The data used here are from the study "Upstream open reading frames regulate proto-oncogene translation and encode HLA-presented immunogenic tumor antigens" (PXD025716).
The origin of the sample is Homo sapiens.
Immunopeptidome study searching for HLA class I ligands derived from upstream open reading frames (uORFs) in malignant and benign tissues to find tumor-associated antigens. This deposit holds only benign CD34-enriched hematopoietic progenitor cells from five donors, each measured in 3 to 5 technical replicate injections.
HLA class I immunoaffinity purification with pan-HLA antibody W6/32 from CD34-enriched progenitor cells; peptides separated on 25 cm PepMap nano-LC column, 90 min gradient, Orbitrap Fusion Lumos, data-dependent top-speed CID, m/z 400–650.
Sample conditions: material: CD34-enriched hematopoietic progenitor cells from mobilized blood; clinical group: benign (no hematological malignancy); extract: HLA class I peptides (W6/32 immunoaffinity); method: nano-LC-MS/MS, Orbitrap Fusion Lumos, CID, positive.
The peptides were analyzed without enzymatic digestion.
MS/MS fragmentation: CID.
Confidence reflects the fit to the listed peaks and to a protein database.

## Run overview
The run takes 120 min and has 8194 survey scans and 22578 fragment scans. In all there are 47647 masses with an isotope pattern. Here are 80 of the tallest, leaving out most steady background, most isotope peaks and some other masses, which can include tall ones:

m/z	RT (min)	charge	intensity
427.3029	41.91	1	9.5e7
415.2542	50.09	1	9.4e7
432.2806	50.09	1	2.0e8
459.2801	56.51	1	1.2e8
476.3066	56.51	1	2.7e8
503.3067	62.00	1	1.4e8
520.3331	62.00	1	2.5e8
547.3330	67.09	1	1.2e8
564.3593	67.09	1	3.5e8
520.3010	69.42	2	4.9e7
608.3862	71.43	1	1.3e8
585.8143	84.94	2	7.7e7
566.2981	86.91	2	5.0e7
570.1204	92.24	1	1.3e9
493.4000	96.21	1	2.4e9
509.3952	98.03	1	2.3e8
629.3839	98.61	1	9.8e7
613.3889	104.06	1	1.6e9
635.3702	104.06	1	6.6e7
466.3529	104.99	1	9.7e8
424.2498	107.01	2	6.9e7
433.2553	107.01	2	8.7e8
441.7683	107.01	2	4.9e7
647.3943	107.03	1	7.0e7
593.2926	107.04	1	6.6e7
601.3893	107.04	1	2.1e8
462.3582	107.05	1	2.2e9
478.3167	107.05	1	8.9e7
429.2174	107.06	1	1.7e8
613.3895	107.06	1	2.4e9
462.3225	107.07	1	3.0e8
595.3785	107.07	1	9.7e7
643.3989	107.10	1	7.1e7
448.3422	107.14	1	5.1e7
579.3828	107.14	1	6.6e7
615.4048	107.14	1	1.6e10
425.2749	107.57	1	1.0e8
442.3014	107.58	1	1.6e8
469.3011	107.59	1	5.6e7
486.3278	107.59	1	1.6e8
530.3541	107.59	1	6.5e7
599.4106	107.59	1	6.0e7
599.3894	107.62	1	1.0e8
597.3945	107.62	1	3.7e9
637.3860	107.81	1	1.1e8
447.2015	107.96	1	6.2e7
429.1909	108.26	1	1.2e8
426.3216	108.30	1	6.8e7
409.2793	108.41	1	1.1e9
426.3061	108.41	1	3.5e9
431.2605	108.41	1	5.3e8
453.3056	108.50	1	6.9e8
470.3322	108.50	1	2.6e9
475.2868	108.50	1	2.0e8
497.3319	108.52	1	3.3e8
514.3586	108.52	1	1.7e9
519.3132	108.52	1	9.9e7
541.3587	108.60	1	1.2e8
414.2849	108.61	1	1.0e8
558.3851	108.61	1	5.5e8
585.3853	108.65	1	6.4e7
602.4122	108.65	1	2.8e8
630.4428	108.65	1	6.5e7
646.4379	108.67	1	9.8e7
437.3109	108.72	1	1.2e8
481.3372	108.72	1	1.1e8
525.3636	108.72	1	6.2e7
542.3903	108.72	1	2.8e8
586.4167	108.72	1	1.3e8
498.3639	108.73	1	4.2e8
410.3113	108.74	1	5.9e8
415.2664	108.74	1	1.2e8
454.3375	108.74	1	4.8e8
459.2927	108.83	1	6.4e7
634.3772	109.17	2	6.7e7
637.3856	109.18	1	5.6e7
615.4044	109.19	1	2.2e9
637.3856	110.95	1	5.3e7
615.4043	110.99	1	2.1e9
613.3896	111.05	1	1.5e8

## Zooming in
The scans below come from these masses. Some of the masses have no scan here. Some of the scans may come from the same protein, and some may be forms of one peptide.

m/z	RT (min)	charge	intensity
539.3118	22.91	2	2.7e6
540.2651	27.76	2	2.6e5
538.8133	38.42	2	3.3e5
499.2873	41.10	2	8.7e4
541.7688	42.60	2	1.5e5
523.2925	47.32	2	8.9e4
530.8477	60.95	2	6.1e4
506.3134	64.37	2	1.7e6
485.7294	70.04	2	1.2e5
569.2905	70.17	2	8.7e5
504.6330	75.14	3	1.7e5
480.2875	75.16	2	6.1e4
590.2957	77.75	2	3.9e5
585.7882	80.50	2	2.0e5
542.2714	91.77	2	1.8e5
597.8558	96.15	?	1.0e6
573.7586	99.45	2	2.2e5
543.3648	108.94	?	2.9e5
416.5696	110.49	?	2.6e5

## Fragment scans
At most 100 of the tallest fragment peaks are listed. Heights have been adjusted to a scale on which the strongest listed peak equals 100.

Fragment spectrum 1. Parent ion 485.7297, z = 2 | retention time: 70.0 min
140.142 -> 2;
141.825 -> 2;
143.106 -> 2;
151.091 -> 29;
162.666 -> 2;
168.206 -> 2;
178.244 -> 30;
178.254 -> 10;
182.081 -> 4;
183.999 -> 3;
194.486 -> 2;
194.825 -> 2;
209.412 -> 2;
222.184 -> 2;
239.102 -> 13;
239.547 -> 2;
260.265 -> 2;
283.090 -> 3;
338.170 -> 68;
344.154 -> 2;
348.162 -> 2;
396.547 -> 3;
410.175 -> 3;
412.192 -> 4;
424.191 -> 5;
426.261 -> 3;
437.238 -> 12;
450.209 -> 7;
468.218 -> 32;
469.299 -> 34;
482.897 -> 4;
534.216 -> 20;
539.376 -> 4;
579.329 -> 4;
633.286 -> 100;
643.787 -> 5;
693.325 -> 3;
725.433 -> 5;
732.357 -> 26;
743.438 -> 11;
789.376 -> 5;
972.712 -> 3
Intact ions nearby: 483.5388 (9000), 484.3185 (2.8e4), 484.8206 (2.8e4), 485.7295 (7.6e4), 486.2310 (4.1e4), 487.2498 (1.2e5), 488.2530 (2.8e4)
Fragment annotation: 633.286: b6 | 338.170: y3 | 732.357: b7 | 534.216: b5 | 239.102: y2 | 437.238: y4 | 789.376: b8 | 182.081: y1
Possible sequences:
1. AEFDAVVGY | very high
Protein: ADP-ribosylation factor-like protein 2-binding protein (ARL2BP, Q9Y2Y0)

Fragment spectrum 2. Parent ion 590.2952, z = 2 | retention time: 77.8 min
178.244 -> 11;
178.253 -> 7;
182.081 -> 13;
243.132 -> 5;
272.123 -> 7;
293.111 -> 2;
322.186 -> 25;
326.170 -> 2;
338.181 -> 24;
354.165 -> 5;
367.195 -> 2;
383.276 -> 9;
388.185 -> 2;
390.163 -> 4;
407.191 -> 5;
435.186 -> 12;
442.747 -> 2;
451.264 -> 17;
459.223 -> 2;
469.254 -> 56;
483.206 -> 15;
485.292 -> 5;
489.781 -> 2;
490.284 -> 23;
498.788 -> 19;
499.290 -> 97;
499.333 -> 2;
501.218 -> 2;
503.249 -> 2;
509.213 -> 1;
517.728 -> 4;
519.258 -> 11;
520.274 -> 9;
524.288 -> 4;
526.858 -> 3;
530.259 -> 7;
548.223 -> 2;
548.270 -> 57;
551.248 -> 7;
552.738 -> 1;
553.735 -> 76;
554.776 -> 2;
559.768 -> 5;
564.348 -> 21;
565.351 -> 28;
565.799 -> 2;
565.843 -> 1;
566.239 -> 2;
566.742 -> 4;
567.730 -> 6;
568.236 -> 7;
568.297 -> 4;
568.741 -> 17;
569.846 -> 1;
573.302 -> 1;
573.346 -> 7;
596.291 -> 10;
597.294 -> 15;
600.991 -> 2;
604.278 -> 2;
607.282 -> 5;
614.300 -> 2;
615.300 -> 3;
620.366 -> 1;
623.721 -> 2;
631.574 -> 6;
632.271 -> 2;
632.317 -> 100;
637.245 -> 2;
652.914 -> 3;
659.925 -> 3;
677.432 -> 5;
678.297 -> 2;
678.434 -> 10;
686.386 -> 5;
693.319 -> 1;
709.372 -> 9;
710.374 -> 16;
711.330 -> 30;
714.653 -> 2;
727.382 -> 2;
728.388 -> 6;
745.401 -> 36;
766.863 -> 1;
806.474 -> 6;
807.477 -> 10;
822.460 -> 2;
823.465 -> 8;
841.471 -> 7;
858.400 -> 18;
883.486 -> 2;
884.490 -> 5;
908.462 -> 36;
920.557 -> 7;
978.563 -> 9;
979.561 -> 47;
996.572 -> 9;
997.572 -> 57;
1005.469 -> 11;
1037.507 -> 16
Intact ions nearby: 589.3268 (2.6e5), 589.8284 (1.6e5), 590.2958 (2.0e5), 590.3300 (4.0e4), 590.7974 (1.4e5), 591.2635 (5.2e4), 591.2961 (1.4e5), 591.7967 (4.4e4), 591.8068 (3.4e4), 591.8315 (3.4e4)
Fragment annotation: 632.317: y4 | 548.270: b5 | 469.254: y3 | 745.401: y5 | 908.462: y6 | 711.330: b6 | 322.186: y2 | 858.400: b7 | 1037.507: y7 | 435.186: b4 | 519.258: y7²⁺ | 1005.469: b8 | 520.274: a5 | 272.123: b3 | 530.259: b5-H2O | 407.191: a4 | 554.776: y8²⁺ | 693.319: b6-H2O
Possible sequences:
1. AAEYLYFFR | very high
Protein: Eukaryotic translation initiation factor 3 subunit E (EIF3E, P60228)
Likely interfering peptide: EEIEILLRY/2 at m/z 589.33, with 182.081: y1 | 338.181: y2 | 451.264: y3 | 501.218: b4 | 564.348: y4 | 614.300: b5 | 677.432: y5 | 727.382: b6 | 806.474: y6 | 996.572: b8

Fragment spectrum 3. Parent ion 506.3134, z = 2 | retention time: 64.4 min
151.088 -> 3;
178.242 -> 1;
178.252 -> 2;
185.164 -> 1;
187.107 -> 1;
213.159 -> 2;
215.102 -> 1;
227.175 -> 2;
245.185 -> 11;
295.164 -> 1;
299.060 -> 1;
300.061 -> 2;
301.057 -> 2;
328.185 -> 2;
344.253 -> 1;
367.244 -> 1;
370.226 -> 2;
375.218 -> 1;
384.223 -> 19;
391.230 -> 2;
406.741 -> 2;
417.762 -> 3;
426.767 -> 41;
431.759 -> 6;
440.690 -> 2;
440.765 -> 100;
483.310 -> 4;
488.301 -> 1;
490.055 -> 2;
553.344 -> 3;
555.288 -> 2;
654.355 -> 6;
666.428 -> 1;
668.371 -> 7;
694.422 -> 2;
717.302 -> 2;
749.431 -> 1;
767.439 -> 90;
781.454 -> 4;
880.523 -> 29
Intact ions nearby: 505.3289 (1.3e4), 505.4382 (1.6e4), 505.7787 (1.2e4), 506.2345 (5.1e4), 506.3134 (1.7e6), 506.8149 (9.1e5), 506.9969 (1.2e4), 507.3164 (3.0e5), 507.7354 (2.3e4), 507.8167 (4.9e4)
Fragment annotation: 440.765: b8²⁺ | 767.439: b7 | 880.523: b8 | 384.223: b7²⁺ | 245.185: y2 | 668.371: b6 | 431.759: b8-H2O²⁺ | 654.355: int PRSVDV | 553.344: b5 | 213.159: int VI | 555.288: int PRSVD | 328.185: int DVI | 227.175: y2-H2O | 367.244: b3 | 185.164: int VI-CO | 375.218: b7-H2O²⁺ | 187.107: int SV | 215.102: int VD | 749.431: b7-H2O | 344.253: y3
Possible sequences:
1. LPRSVDVIL | very high
Protein: DNA replication licensing factor MCM3 (MCM3, P25205)

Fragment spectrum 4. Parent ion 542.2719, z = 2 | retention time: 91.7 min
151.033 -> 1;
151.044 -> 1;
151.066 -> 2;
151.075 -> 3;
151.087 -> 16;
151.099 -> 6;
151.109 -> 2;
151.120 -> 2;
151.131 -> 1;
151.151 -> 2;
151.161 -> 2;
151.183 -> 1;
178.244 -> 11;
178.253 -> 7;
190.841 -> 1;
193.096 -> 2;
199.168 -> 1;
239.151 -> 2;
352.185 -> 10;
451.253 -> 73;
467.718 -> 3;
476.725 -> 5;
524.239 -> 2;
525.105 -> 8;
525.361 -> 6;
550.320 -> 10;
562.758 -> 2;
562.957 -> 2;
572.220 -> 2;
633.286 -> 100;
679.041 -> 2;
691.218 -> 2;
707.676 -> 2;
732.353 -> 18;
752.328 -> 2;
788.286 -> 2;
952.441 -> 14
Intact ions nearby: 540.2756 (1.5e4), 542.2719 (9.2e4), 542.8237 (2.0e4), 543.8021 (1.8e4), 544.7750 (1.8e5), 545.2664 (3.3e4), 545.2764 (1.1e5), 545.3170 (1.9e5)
Compared with scan 1, this peptide measures about 113.08 Da heavier. Shared peaks include scan 1's b6 and b7. Moved by the same mass: scan 1's y2 to 352.185 (y3 here), y3 to 451.253 (y4 here), y4 to 550.320 (y5 here).
Fragment annotation: 633.286: b6 | 451.253: y4 | 732.353: b7 | 952.441: b9 | 550.320: y5 | 352.185: y3
Possible sequences:
1. AEFDAVVGYL | high
Protein: ADP-ribosylation factor-like protein 2-binding protein (ARL2BP, Q9Y2Y0)

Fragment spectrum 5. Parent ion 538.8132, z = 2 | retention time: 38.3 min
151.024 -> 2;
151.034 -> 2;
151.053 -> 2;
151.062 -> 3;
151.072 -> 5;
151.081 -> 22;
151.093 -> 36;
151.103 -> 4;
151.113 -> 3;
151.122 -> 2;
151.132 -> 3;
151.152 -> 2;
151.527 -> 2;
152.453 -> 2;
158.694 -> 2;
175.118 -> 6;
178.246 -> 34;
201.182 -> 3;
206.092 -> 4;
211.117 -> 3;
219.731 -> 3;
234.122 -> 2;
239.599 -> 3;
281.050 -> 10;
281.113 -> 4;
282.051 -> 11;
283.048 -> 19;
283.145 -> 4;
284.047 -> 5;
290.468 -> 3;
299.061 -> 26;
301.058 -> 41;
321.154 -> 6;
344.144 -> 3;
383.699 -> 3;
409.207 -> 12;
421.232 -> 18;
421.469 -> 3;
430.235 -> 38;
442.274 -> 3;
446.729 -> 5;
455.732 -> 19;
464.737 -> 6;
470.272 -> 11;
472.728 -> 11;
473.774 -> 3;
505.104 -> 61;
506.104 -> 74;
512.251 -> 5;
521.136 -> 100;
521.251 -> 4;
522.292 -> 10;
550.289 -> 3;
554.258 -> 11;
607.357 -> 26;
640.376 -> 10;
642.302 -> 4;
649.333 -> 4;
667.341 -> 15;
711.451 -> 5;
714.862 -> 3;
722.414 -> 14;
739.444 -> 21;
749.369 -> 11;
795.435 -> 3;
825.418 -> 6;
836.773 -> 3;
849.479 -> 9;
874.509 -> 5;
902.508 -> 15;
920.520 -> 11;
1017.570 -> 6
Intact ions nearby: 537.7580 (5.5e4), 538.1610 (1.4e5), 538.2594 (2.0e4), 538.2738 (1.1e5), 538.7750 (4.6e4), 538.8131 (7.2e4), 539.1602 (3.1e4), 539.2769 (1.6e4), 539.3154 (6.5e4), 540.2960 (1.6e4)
Fragment annotation: 607.357: y5 | 739.444: b7 | 902.508: b8 | 722.414: b7-NH3 | 920.520: y8 | 470.272: b4 | 640.376: b6 | 849.479: y7 | 175.118: y1 | 321.154: y2-NH3 | 874.509: a8 | 711.451: a7 | 442.274: a4 | 211.117: b2-NH3
Possible sequences:
1. RALEGLVYR | very high
Protein: Telomere length regulation protein TEL2 homolog (TELO2, Q9Y4R8)
Likely interfering peptide: SEHSIIKDF/2 at m/z 538.27, with 281.113: y2 | 409.207: y3 | 522.292: y4 | 554.258: b5 | 667.341: b6 | 795.435: b7

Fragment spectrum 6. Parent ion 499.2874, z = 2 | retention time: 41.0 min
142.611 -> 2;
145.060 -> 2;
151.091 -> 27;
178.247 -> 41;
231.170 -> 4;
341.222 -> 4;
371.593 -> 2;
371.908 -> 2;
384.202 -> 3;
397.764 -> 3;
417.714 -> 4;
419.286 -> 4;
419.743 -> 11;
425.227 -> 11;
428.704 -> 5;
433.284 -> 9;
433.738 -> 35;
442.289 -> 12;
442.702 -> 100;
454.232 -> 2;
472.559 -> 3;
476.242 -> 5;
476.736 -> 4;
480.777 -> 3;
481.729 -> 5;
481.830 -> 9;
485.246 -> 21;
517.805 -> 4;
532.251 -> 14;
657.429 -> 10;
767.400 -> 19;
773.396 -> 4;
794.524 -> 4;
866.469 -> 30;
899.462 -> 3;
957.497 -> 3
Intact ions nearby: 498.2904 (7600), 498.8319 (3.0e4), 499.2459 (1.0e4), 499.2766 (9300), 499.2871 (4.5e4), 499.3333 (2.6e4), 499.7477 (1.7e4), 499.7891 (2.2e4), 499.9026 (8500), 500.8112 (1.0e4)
Fragment annotation: 433.738: b8²⁺ | 866.469: b8 | 767.400: b7 | 425.227: b8-NH3²⁺ | 657.429: y6 | 231.170: y2 | 384.202: b7²⁺ | 454.232: b4
Possible sequences:
1. NPEINKAVL | very high
Protein: ER membrane protein complex subunit 8 (EMC8, O43402)

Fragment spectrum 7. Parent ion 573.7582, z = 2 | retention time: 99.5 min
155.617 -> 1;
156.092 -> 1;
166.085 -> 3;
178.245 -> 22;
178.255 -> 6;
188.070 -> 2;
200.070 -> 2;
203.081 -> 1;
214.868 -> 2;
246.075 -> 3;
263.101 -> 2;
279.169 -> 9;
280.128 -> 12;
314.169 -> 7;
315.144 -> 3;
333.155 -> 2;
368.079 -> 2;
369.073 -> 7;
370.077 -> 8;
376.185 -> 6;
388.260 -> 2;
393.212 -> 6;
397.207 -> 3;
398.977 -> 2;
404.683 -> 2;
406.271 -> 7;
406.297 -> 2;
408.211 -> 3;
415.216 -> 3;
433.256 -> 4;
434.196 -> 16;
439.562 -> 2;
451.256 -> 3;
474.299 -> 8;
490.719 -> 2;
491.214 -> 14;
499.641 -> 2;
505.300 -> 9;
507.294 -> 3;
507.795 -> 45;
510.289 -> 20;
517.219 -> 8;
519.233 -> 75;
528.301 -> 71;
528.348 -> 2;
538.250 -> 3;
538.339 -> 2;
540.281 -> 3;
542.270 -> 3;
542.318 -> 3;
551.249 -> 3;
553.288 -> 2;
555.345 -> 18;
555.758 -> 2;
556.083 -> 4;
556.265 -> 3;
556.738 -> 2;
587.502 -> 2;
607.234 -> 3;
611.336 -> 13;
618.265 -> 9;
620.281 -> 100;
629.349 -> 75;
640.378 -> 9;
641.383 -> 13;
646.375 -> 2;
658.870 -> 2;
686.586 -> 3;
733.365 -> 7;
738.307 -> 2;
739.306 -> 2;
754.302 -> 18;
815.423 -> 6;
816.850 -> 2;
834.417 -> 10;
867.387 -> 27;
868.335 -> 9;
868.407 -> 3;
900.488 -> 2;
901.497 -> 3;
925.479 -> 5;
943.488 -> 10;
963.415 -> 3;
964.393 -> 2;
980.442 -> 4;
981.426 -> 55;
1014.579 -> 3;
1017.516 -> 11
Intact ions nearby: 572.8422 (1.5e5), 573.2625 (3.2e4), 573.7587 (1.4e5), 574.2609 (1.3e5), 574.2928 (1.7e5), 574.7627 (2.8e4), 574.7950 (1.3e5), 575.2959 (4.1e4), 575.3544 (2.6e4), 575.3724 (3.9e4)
Fragment annotation: 981.426: b8 | 867.387: b7 | 754.302: b6 | 280.128: y2 | 376.185: y3-NH3 | 393.212: y3 | 540.281: y4 | 963.415: b8-H2O | 607.234: b5 | 166.085: y1 | 263.101: y2-NH3
Possible sequences:
1. QEFSDFLNF | very high
Protein: Uncharacterized protein C2orf42 (C2orf42, Q9NWW7)

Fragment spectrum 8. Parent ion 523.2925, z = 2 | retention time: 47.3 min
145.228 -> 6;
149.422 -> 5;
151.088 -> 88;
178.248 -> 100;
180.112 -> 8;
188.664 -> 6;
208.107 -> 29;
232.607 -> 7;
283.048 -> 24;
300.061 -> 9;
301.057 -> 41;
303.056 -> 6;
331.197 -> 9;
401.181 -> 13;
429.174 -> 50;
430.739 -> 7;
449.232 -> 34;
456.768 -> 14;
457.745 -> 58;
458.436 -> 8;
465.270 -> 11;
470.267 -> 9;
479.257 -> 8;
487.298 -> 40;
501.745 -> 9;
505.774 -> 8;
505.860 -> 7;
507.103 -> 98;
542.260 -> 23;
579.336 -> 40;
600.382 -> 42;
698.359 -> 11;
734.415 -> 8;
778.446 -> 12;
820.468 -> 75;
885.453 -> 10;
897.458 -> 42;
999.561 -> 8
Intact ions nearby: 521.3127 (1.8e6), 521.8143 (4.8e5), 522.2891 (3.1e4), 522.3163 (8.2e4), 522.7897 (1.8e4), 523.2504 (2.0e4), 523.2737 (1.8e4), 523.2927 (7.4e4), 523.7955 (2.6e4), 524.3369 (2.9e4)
Fragment annotation: 820.468: y7 | 457.745: b8²⁺ | 429.174: b4-NH3 | 897.458: b8-NH3 | 600.382: y5 | 487.298: y4 | 449.232: b8-NH3²⁺ | 208.107: b2-H2O | 542.260: b5-NH3 | 698.359: b6-NH3 | 331.197: y3 | 470.267: y4-NH3
Possible sequences:
1. QPGYLRAQL | very high
Protein: Histidine decarboxylase (HDC, P19113)

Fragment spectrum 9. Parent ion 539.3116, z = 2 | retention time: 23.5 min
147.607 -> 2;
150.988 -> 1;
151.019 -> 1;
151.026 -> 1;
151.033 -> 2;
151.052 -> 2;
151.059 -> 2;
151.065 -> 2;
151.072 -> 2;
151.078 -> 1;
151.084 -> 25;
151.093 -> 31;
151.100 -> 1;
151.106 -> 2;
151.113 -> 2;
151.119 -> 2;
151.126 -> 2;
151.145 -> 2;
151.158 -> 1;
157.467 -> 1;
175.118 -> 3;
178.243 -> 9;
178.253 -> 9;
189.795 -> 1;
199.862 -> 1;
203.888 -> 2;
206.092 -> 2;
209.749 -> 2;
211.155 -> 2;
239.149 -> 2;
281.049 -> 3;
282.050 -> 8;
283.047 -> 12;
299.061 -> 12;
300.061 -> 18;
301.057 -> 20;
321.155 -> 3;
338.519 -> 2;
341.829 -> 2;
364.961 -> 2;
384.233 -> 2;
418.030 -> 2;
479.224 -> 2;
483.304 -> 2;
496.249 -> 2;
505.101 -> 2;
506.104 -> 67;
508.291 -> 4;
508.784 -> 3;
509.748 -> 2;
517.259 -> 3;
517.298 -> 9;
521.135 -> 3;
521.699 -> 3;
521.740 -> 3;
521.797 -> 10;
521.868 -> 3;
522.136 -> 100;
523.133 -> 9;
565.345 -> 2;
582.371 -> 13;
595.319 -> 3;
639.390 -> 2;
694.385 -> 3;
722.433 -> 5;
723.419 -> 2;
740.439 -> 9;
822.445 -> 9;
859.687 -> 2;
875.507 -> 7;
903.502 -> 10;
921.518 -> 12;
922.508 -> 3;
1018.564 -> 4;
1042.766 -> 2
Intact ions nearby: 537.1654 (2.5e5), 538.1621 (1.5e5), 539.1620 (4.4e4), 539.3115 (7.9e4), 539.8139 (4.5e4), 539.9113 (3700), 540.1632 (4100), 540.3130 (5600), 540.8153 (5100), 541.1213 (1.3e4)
Fragment annotation: 582.371: b5 | 921.518: y8 | 903.502: b8 | 822.445: y7 | 740.439: b7 | 875.507: a8 | 722.433: b7-H2O | 321.155: y2-NH3 | 694.385: y6 | 595.319: y5 | 175.118: y1 | 496.249: y4 | 723.419: b7-NH3 | 384.233: b3 | 639.390: b6 | 483.304: b4 | 479.224: y4-NH3 | 239.149: b2-NH3 | 565.345: b5-NH3
Possible sequences:
1. RVQVVGTYR | very high
Protein: DNA replication licensing factor MCM3 (MCM3, P25205)

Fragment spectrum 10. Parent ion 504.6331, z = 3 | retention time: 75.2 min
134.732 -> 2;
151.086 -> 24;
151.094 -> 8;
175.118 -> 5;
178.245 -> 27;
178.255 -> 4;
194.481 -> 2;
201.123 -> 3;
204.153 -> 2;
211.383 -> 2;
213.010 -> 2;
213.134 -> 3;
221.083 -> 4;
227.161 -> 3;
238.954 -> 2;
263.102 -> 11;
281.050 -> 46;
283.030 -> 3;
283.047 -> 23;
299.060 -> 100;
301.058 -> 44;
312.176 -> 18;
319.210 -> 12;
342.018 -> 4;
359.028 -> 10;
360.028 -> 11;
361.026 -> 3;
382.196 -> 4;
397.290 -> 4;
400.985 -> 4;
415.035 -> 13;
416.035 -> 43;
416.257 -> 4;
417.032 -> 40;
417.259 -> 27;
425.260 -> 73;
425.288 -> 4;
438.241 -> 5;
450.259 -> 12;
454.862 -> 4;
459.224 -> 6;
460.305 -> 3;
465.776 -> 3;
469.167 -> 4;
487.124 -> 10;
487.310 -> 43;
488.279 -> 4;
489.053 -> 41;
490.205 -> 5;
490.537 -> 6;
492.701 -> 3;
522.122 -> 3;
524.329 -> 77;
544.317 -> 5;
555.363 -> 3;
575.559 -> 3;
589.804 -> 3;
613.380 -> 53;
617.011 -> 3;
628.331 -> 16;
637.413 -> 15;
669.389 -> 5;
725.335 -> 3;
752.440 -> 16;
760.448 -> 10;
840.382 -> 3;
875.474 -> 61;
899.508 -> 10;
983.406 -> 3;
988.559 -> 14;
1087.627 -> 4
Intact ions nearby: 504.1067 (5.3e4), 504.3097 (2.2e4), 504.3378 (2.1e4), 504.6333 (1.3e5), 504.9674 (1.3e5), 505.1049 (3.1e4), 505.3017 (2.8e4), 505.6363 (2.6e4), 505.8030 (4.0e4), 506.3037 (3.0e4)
Fragment annotation: 524.329: y4 | 425.260: y3 | 875.474: b7 | 613.380: b5 | 417.259: b3 | 312.176: y2 | 752.440: y6 | 637.413: y5 | 988.559: b8 | 450.259: y7²⁺ | 319.210: y5²⁺ | 263.102: int FD | 899.508: y7 | 760.448: b6 | 459.224: int PVFD | 438.241: b7²⁺ | 175.118: y1 | 669.389: b11²⁺ | 544.317: b9²⁺ | 1087.627: b9 | 213.134: y3²⁺
Possible sequences:
1. RFLPVFDIVIHR | very high
Protein: Mediator of RNA polymerase II transcription subunit 23 (MED23, Q9ULK4)

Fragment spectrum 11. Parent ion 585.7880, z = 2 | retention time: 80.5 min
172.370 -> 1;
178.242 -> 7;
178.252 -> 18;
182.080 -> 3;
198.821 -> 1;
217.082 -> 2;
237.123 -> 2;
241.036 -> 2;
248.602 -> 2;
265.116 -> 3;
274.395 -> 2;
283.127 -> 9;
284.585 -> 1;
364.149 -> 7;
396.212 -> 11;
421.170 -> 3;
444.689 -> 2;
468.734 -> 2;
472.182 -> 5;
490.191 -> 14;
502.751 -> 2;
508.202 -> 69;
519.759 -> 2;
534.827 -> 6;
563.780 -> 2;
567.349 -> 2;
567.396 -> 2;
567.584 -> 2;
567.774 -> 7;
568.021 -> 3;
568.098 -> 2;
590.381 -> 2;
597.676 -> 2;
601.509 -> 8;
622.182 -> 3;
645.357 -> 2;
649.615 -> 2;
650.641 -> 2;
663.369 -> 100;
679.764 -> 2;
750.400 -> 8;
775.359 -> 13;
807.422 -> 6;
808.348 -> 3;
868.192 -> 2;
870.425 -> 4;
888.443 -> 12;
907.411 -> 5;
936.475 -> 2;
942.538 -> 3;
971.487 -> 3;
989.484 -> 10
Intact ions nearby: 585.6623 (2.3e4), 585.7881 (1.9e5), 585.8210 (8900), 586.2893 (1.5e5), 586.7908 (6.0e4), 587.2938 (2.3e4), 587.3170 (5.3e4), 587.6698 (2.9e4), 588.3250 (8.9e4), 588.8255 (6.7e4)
Fragment annotation: 663.369: y6 | 508.202: b5 | 490.191: b5-H2O | 775.359: b8 | 888.443: b9 | 396.212: y3 | 989.484: b10 | 283.127: y2 | 750.400: y7 | 364.149: b3 | 807.422: y8 | 870.425: b9-H2O | 421.170: b4 | 182.080: y1 | 971.487: b10-H2O | 265.116: y2-H2O | 936.475: y9-H2O | 217.082: b2 | 645.357: y6-H2O
Possible sequences:
1. SEFGSPGLLTY | very high
Protein: Microtubule-associated protein 1S (MAP1S, Q66K74)

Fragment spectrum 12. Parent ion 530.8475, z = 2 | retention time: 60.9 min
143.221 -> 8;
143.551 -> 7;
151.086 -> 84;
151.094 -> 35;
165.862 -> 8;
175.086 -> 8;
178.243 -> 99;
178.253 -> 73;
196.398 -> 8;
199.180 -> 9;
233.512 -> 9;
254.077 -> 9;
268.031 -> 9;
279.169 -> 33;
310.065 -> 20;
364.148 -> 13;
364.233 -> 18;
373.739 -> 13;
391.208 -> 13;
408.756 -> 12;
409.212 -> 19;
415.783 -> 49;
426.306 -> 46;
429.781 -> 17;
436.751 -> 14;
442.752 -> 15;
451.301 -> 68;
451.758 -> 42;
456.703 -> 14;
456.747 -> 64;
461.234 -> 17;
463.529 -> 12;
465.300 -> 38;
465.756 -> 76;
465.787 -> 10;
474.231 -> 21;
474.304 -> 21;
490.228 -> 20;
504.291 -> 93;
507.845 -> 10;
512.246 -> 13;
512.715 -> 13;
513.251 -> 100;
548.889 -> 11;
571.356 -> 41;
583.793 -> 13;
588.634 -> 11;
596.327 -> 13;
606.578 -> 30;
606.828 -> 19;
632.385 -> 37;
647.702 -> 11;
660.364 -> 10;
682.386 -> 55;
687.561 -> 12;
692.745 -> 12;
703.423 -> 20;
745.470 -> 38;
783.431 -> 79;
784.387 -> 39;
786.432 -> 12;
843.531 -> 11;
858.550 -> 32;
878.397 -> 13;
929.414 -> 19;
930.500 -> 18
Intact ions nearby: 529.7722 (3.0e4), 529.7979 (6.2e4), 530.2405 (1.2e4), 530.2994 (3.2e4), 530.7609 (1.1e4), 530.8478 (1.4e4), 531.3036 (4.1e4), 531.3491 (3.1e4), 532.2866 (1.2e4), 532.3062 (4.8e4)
Fragment annotation: 504.291: b4 | 465.300: b8²⁺ | 745.470: b6 | 632.385: b5 | 858.550: b7 | 364.233: b6-H2O²⁺ | 429.781: b7²⁺ | 391.208: b3
Possible sequences:
1. RYAIKILAI | very high
Protein: Tetratricopeptide repeat protein 12 (TTC12, Q9H892)

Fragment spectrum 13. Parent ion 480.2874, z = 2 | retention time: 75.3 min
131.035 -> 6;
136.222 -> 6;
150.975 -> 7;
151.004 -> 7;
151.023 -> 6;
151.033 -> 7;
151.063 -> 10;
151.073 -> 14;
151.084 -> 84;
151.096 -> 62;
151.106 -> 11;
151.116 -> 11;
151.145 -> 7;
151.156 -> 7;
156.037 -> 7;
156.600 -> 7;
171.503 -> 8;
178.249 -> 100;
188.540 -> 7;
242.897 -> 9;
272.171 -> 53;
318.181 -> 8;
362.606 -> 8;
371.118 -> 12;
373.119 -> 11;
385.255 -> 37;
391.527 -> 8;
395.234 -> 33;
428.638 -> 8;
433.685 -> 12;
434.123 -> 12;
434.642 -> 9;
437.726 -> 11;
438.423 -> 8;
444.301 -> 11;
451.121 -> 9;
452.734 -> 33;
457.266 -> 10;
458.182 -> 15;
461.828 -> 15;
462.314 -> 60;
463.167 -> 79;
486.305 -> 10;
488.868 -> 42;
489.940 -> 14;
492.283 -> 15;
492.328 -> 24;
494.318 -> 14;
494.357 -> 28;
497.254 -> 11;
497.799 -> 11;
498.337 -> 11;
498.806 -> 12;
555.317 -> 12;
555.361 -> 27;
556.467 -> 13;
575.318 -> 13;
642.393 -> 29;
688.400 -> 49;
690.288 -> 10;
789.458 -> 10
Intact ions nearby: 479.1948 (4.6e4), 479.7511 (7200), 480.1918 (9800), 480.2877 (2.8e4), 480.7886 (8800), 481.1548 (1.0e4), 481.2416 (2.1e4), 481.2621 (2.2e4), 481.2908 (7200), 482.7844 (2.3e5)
Fragment annotation: 272.171: y2 | 688.400: b7 | 385.255: y3 | 395.234: y7²⁺ | 642.393: y6 | 555.361: y5 | 575.318: b6 | 498.337: y4 | 789.458: y7 | 318.181: b3
Possible sequences:
1. GLFSGLIPR | very high
Protein: Mitochondrial glutathione transporter SLC25A40 (SLC25A40, Q8TBP6)

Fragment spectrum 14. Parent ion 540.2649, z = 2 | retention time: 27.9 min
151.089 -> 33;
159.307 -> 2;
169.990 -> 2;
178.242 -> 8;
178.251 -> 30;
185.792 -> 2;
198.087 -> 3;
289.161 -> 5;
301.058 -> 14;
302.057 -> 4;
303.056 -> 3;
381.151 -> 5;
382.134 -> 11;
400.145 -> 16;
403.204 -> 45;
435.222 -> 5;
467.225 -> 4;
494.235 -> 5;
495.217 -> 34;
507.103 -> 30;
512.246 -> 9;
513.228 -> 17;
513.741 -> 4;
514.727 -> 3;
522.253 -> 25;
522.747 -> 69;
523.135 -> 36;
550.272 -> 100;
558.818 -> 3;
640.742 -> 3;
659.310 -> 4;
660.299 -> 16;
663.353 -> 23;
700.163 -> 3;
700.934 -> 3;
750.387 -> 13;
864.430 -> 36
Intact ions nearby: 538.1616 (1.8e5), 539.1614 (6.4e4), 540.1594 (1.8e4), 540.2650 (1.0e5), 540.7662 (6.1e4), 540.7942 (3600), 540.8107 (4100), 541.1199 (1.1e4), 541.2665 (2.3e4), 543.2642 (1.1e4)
Fragment annotation: 550.272: y4 | 403.204: y3 | 864.430: y7 | 663.353: y5 | 513.228: b5-NH3 | 400.145: b4-NH3 | 660.299: b6-NH3 | 750.387: y6 | 512.246: b5-H2O | 289.161: y2 | 659.310: b6-H2O | 467.225: y8-H2O²⁺ | 198.087: b2-H2O
Possible sequences:
1. QSNSLFNNR | very high
Protein: Putative ATP-dependent RNA helicase DHX57 (DHX57, Q6P158)

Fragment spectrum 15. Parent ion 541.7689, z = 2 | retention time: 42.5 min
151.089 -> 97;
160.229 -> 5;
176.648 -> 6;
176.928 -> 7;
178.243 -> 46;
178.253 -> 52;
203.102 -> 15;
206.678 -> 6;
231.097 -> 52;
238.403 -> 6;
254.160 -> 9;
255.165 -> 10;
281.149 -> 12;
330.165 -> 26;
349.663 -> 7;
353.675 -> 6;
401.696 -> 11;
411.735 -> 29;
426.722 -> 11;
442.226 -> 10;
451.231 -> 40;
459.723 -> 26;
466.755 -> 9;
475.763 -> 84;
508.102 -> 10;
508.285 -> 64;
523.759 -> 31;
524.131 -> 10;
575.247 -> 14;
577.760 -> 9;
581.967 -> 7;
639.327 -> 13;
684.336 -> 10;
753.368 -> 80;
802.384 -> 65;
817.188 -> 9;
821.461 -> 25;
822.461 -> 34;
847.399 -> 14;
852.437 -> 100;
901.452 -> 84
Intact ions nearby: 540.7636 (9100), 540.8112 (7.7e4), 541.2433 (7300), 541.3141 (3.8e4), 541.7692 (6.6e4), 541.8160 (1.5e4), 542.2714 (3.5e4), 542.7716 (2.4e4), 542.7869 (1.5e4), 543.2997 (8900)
Fragment annotation: 852.437: y7 | 901.452: b8 | 753.368: y6 | 802.384: b7 | 508.285: y4 | 231.097: b2 | 451.231: b8²⁺ | 330.165: b3 | 203.102: a2 | 575.247: b5 | 639.327: y5 | 281.149: y2 | 401.696: b7²⁺ | 426.722: y7²⁺ | 442.226: b8-H2O²⁺
Possible sequences:
1. TEVNMARVY | very high
Protein: Prefoldin subunit 3 (VBP1, P61758)

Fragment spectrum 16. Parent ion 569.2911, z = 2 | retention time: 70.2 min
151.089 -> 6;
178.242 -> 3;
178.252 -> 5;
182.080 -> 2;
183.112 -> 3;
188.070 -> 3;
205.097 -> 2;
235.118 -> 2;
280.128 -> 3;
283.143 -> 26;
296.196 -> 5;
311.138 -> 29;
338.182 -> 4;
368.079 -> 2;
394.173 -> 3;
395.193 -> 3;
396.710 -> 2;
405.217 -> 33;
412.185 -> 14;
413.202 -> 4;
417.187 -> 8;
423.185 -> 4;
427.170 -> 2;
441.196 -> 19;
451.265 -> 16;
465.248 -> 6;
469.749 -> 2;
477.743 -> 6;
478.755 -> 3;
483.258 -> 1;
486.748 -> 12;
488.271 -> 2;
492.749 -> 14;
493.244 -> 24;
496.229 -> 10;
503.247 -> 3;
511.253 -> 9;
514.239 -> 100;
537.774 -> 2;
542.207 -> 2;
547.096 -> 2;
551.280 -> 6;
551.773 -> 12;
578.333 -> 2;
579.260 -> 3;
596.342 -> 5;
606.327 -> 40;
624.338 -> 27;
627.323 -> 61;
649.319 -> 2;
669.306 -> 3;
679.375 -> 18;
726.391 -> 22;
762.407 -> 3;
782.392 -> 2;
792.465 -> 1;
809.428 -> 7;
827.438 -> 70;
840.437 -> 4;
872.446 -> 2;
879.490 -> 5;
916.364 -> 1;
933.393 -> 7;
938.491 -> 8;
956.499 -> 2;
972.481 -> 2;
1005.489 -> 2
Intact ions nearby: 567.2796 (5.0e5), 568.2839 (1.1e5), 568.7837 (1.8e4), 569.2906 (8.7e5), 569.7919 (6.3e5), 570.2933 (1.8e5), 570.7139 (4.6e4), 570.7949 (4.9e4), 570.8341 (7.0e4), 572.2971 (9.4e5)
Fragment annotation: 514.239: y4 | 827.438: y7 | 627.323: y5 | 606.327: b5-H2O | 405.217: y7-H2O²⁺ | 311.138: b2 | 624.338: b5 | 283.143: a2 | 493.244: b4-H2O | 726.391: y6 | 412.185: b3 | 486.748: b8²⁺ | 496.229: y4-H2O | 511.253: b4 | 417.187: y3 | 809.428: y7-H2O | 477.743: b8-H2O²⁺ | 596.342: a5 | 840.437: b7-H2O | 280.128: y2 | 394.173: b3-H2O | 235.118: int PH | 972.481: b8 | 483.258: a4
Possible sequences:
1. FYTVIPHNF | very high
Protein: Protein mono-ADP-ribosyltransferase PARP3 (PARP3, Q9Y6F1)

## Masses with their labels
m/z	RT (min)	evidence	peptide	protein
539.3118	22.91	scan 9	RVQVVGTYR	MCM3
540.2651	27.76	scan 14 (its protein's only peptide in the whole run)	QSNSLFNNR	DHX57 (rests on one peptide)
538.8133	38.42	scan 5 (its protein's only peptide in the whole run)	RALEGLVYR	TELO2 (rests on one peptide)
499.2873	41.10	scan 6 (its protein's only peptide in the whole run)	NPEINKAVL	EMC8 (rests on one peptide)
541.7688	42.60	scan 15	TEVNMARVY	VBP1
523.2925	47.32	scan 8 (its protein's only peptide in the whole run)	QPGYLRAQL	HDC (rests on one peptide)
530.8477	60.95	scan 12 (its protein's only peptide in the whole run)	RYAIKILAI	TTC12 (rests on one peptide)
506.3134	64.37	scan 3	LPRSVDVIL	MCM3
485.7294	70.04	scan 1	AEFDAVVGY	ARL2BP
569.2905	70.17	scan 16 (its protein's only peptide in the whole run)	FYTVIPHNF	PARP3 (rests on one peptide)
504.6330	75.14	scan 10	RFLPVFDIVIHR	MED23
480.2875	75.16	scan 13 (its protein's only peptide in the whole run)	GLFSGLIPR	SLC25A40 (rests on one peptide)
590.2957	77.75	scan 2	AAEYLYFFR	EIF3E
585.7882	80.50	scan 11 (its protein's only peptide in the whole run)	SEFGSPGLLTY	MAP1S (rests on one peptide)
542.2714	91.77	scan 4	AEFDAVVGYL	ARL2BP
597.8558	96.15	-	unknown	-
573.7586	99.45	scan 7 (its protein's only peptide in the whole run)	QEFSDFLNF	C2orf42 (rests on one peptide)
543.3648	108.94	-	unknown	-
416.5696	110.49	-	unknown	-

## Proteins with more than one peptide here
- Scans 1 and 4: 2 peptides of ADP-ribosylation factor-like protein 2-binding protein (ARL2BP, Q9Y2Y0). These scans cover residues 19-28 of its 163 residues.
- Scans 3 and 9: 2 peptides of DNA replication licensing factor MCM3 (MCM3, P25205). These scans cover residues 213-221 and 234-242 of its 808 residues.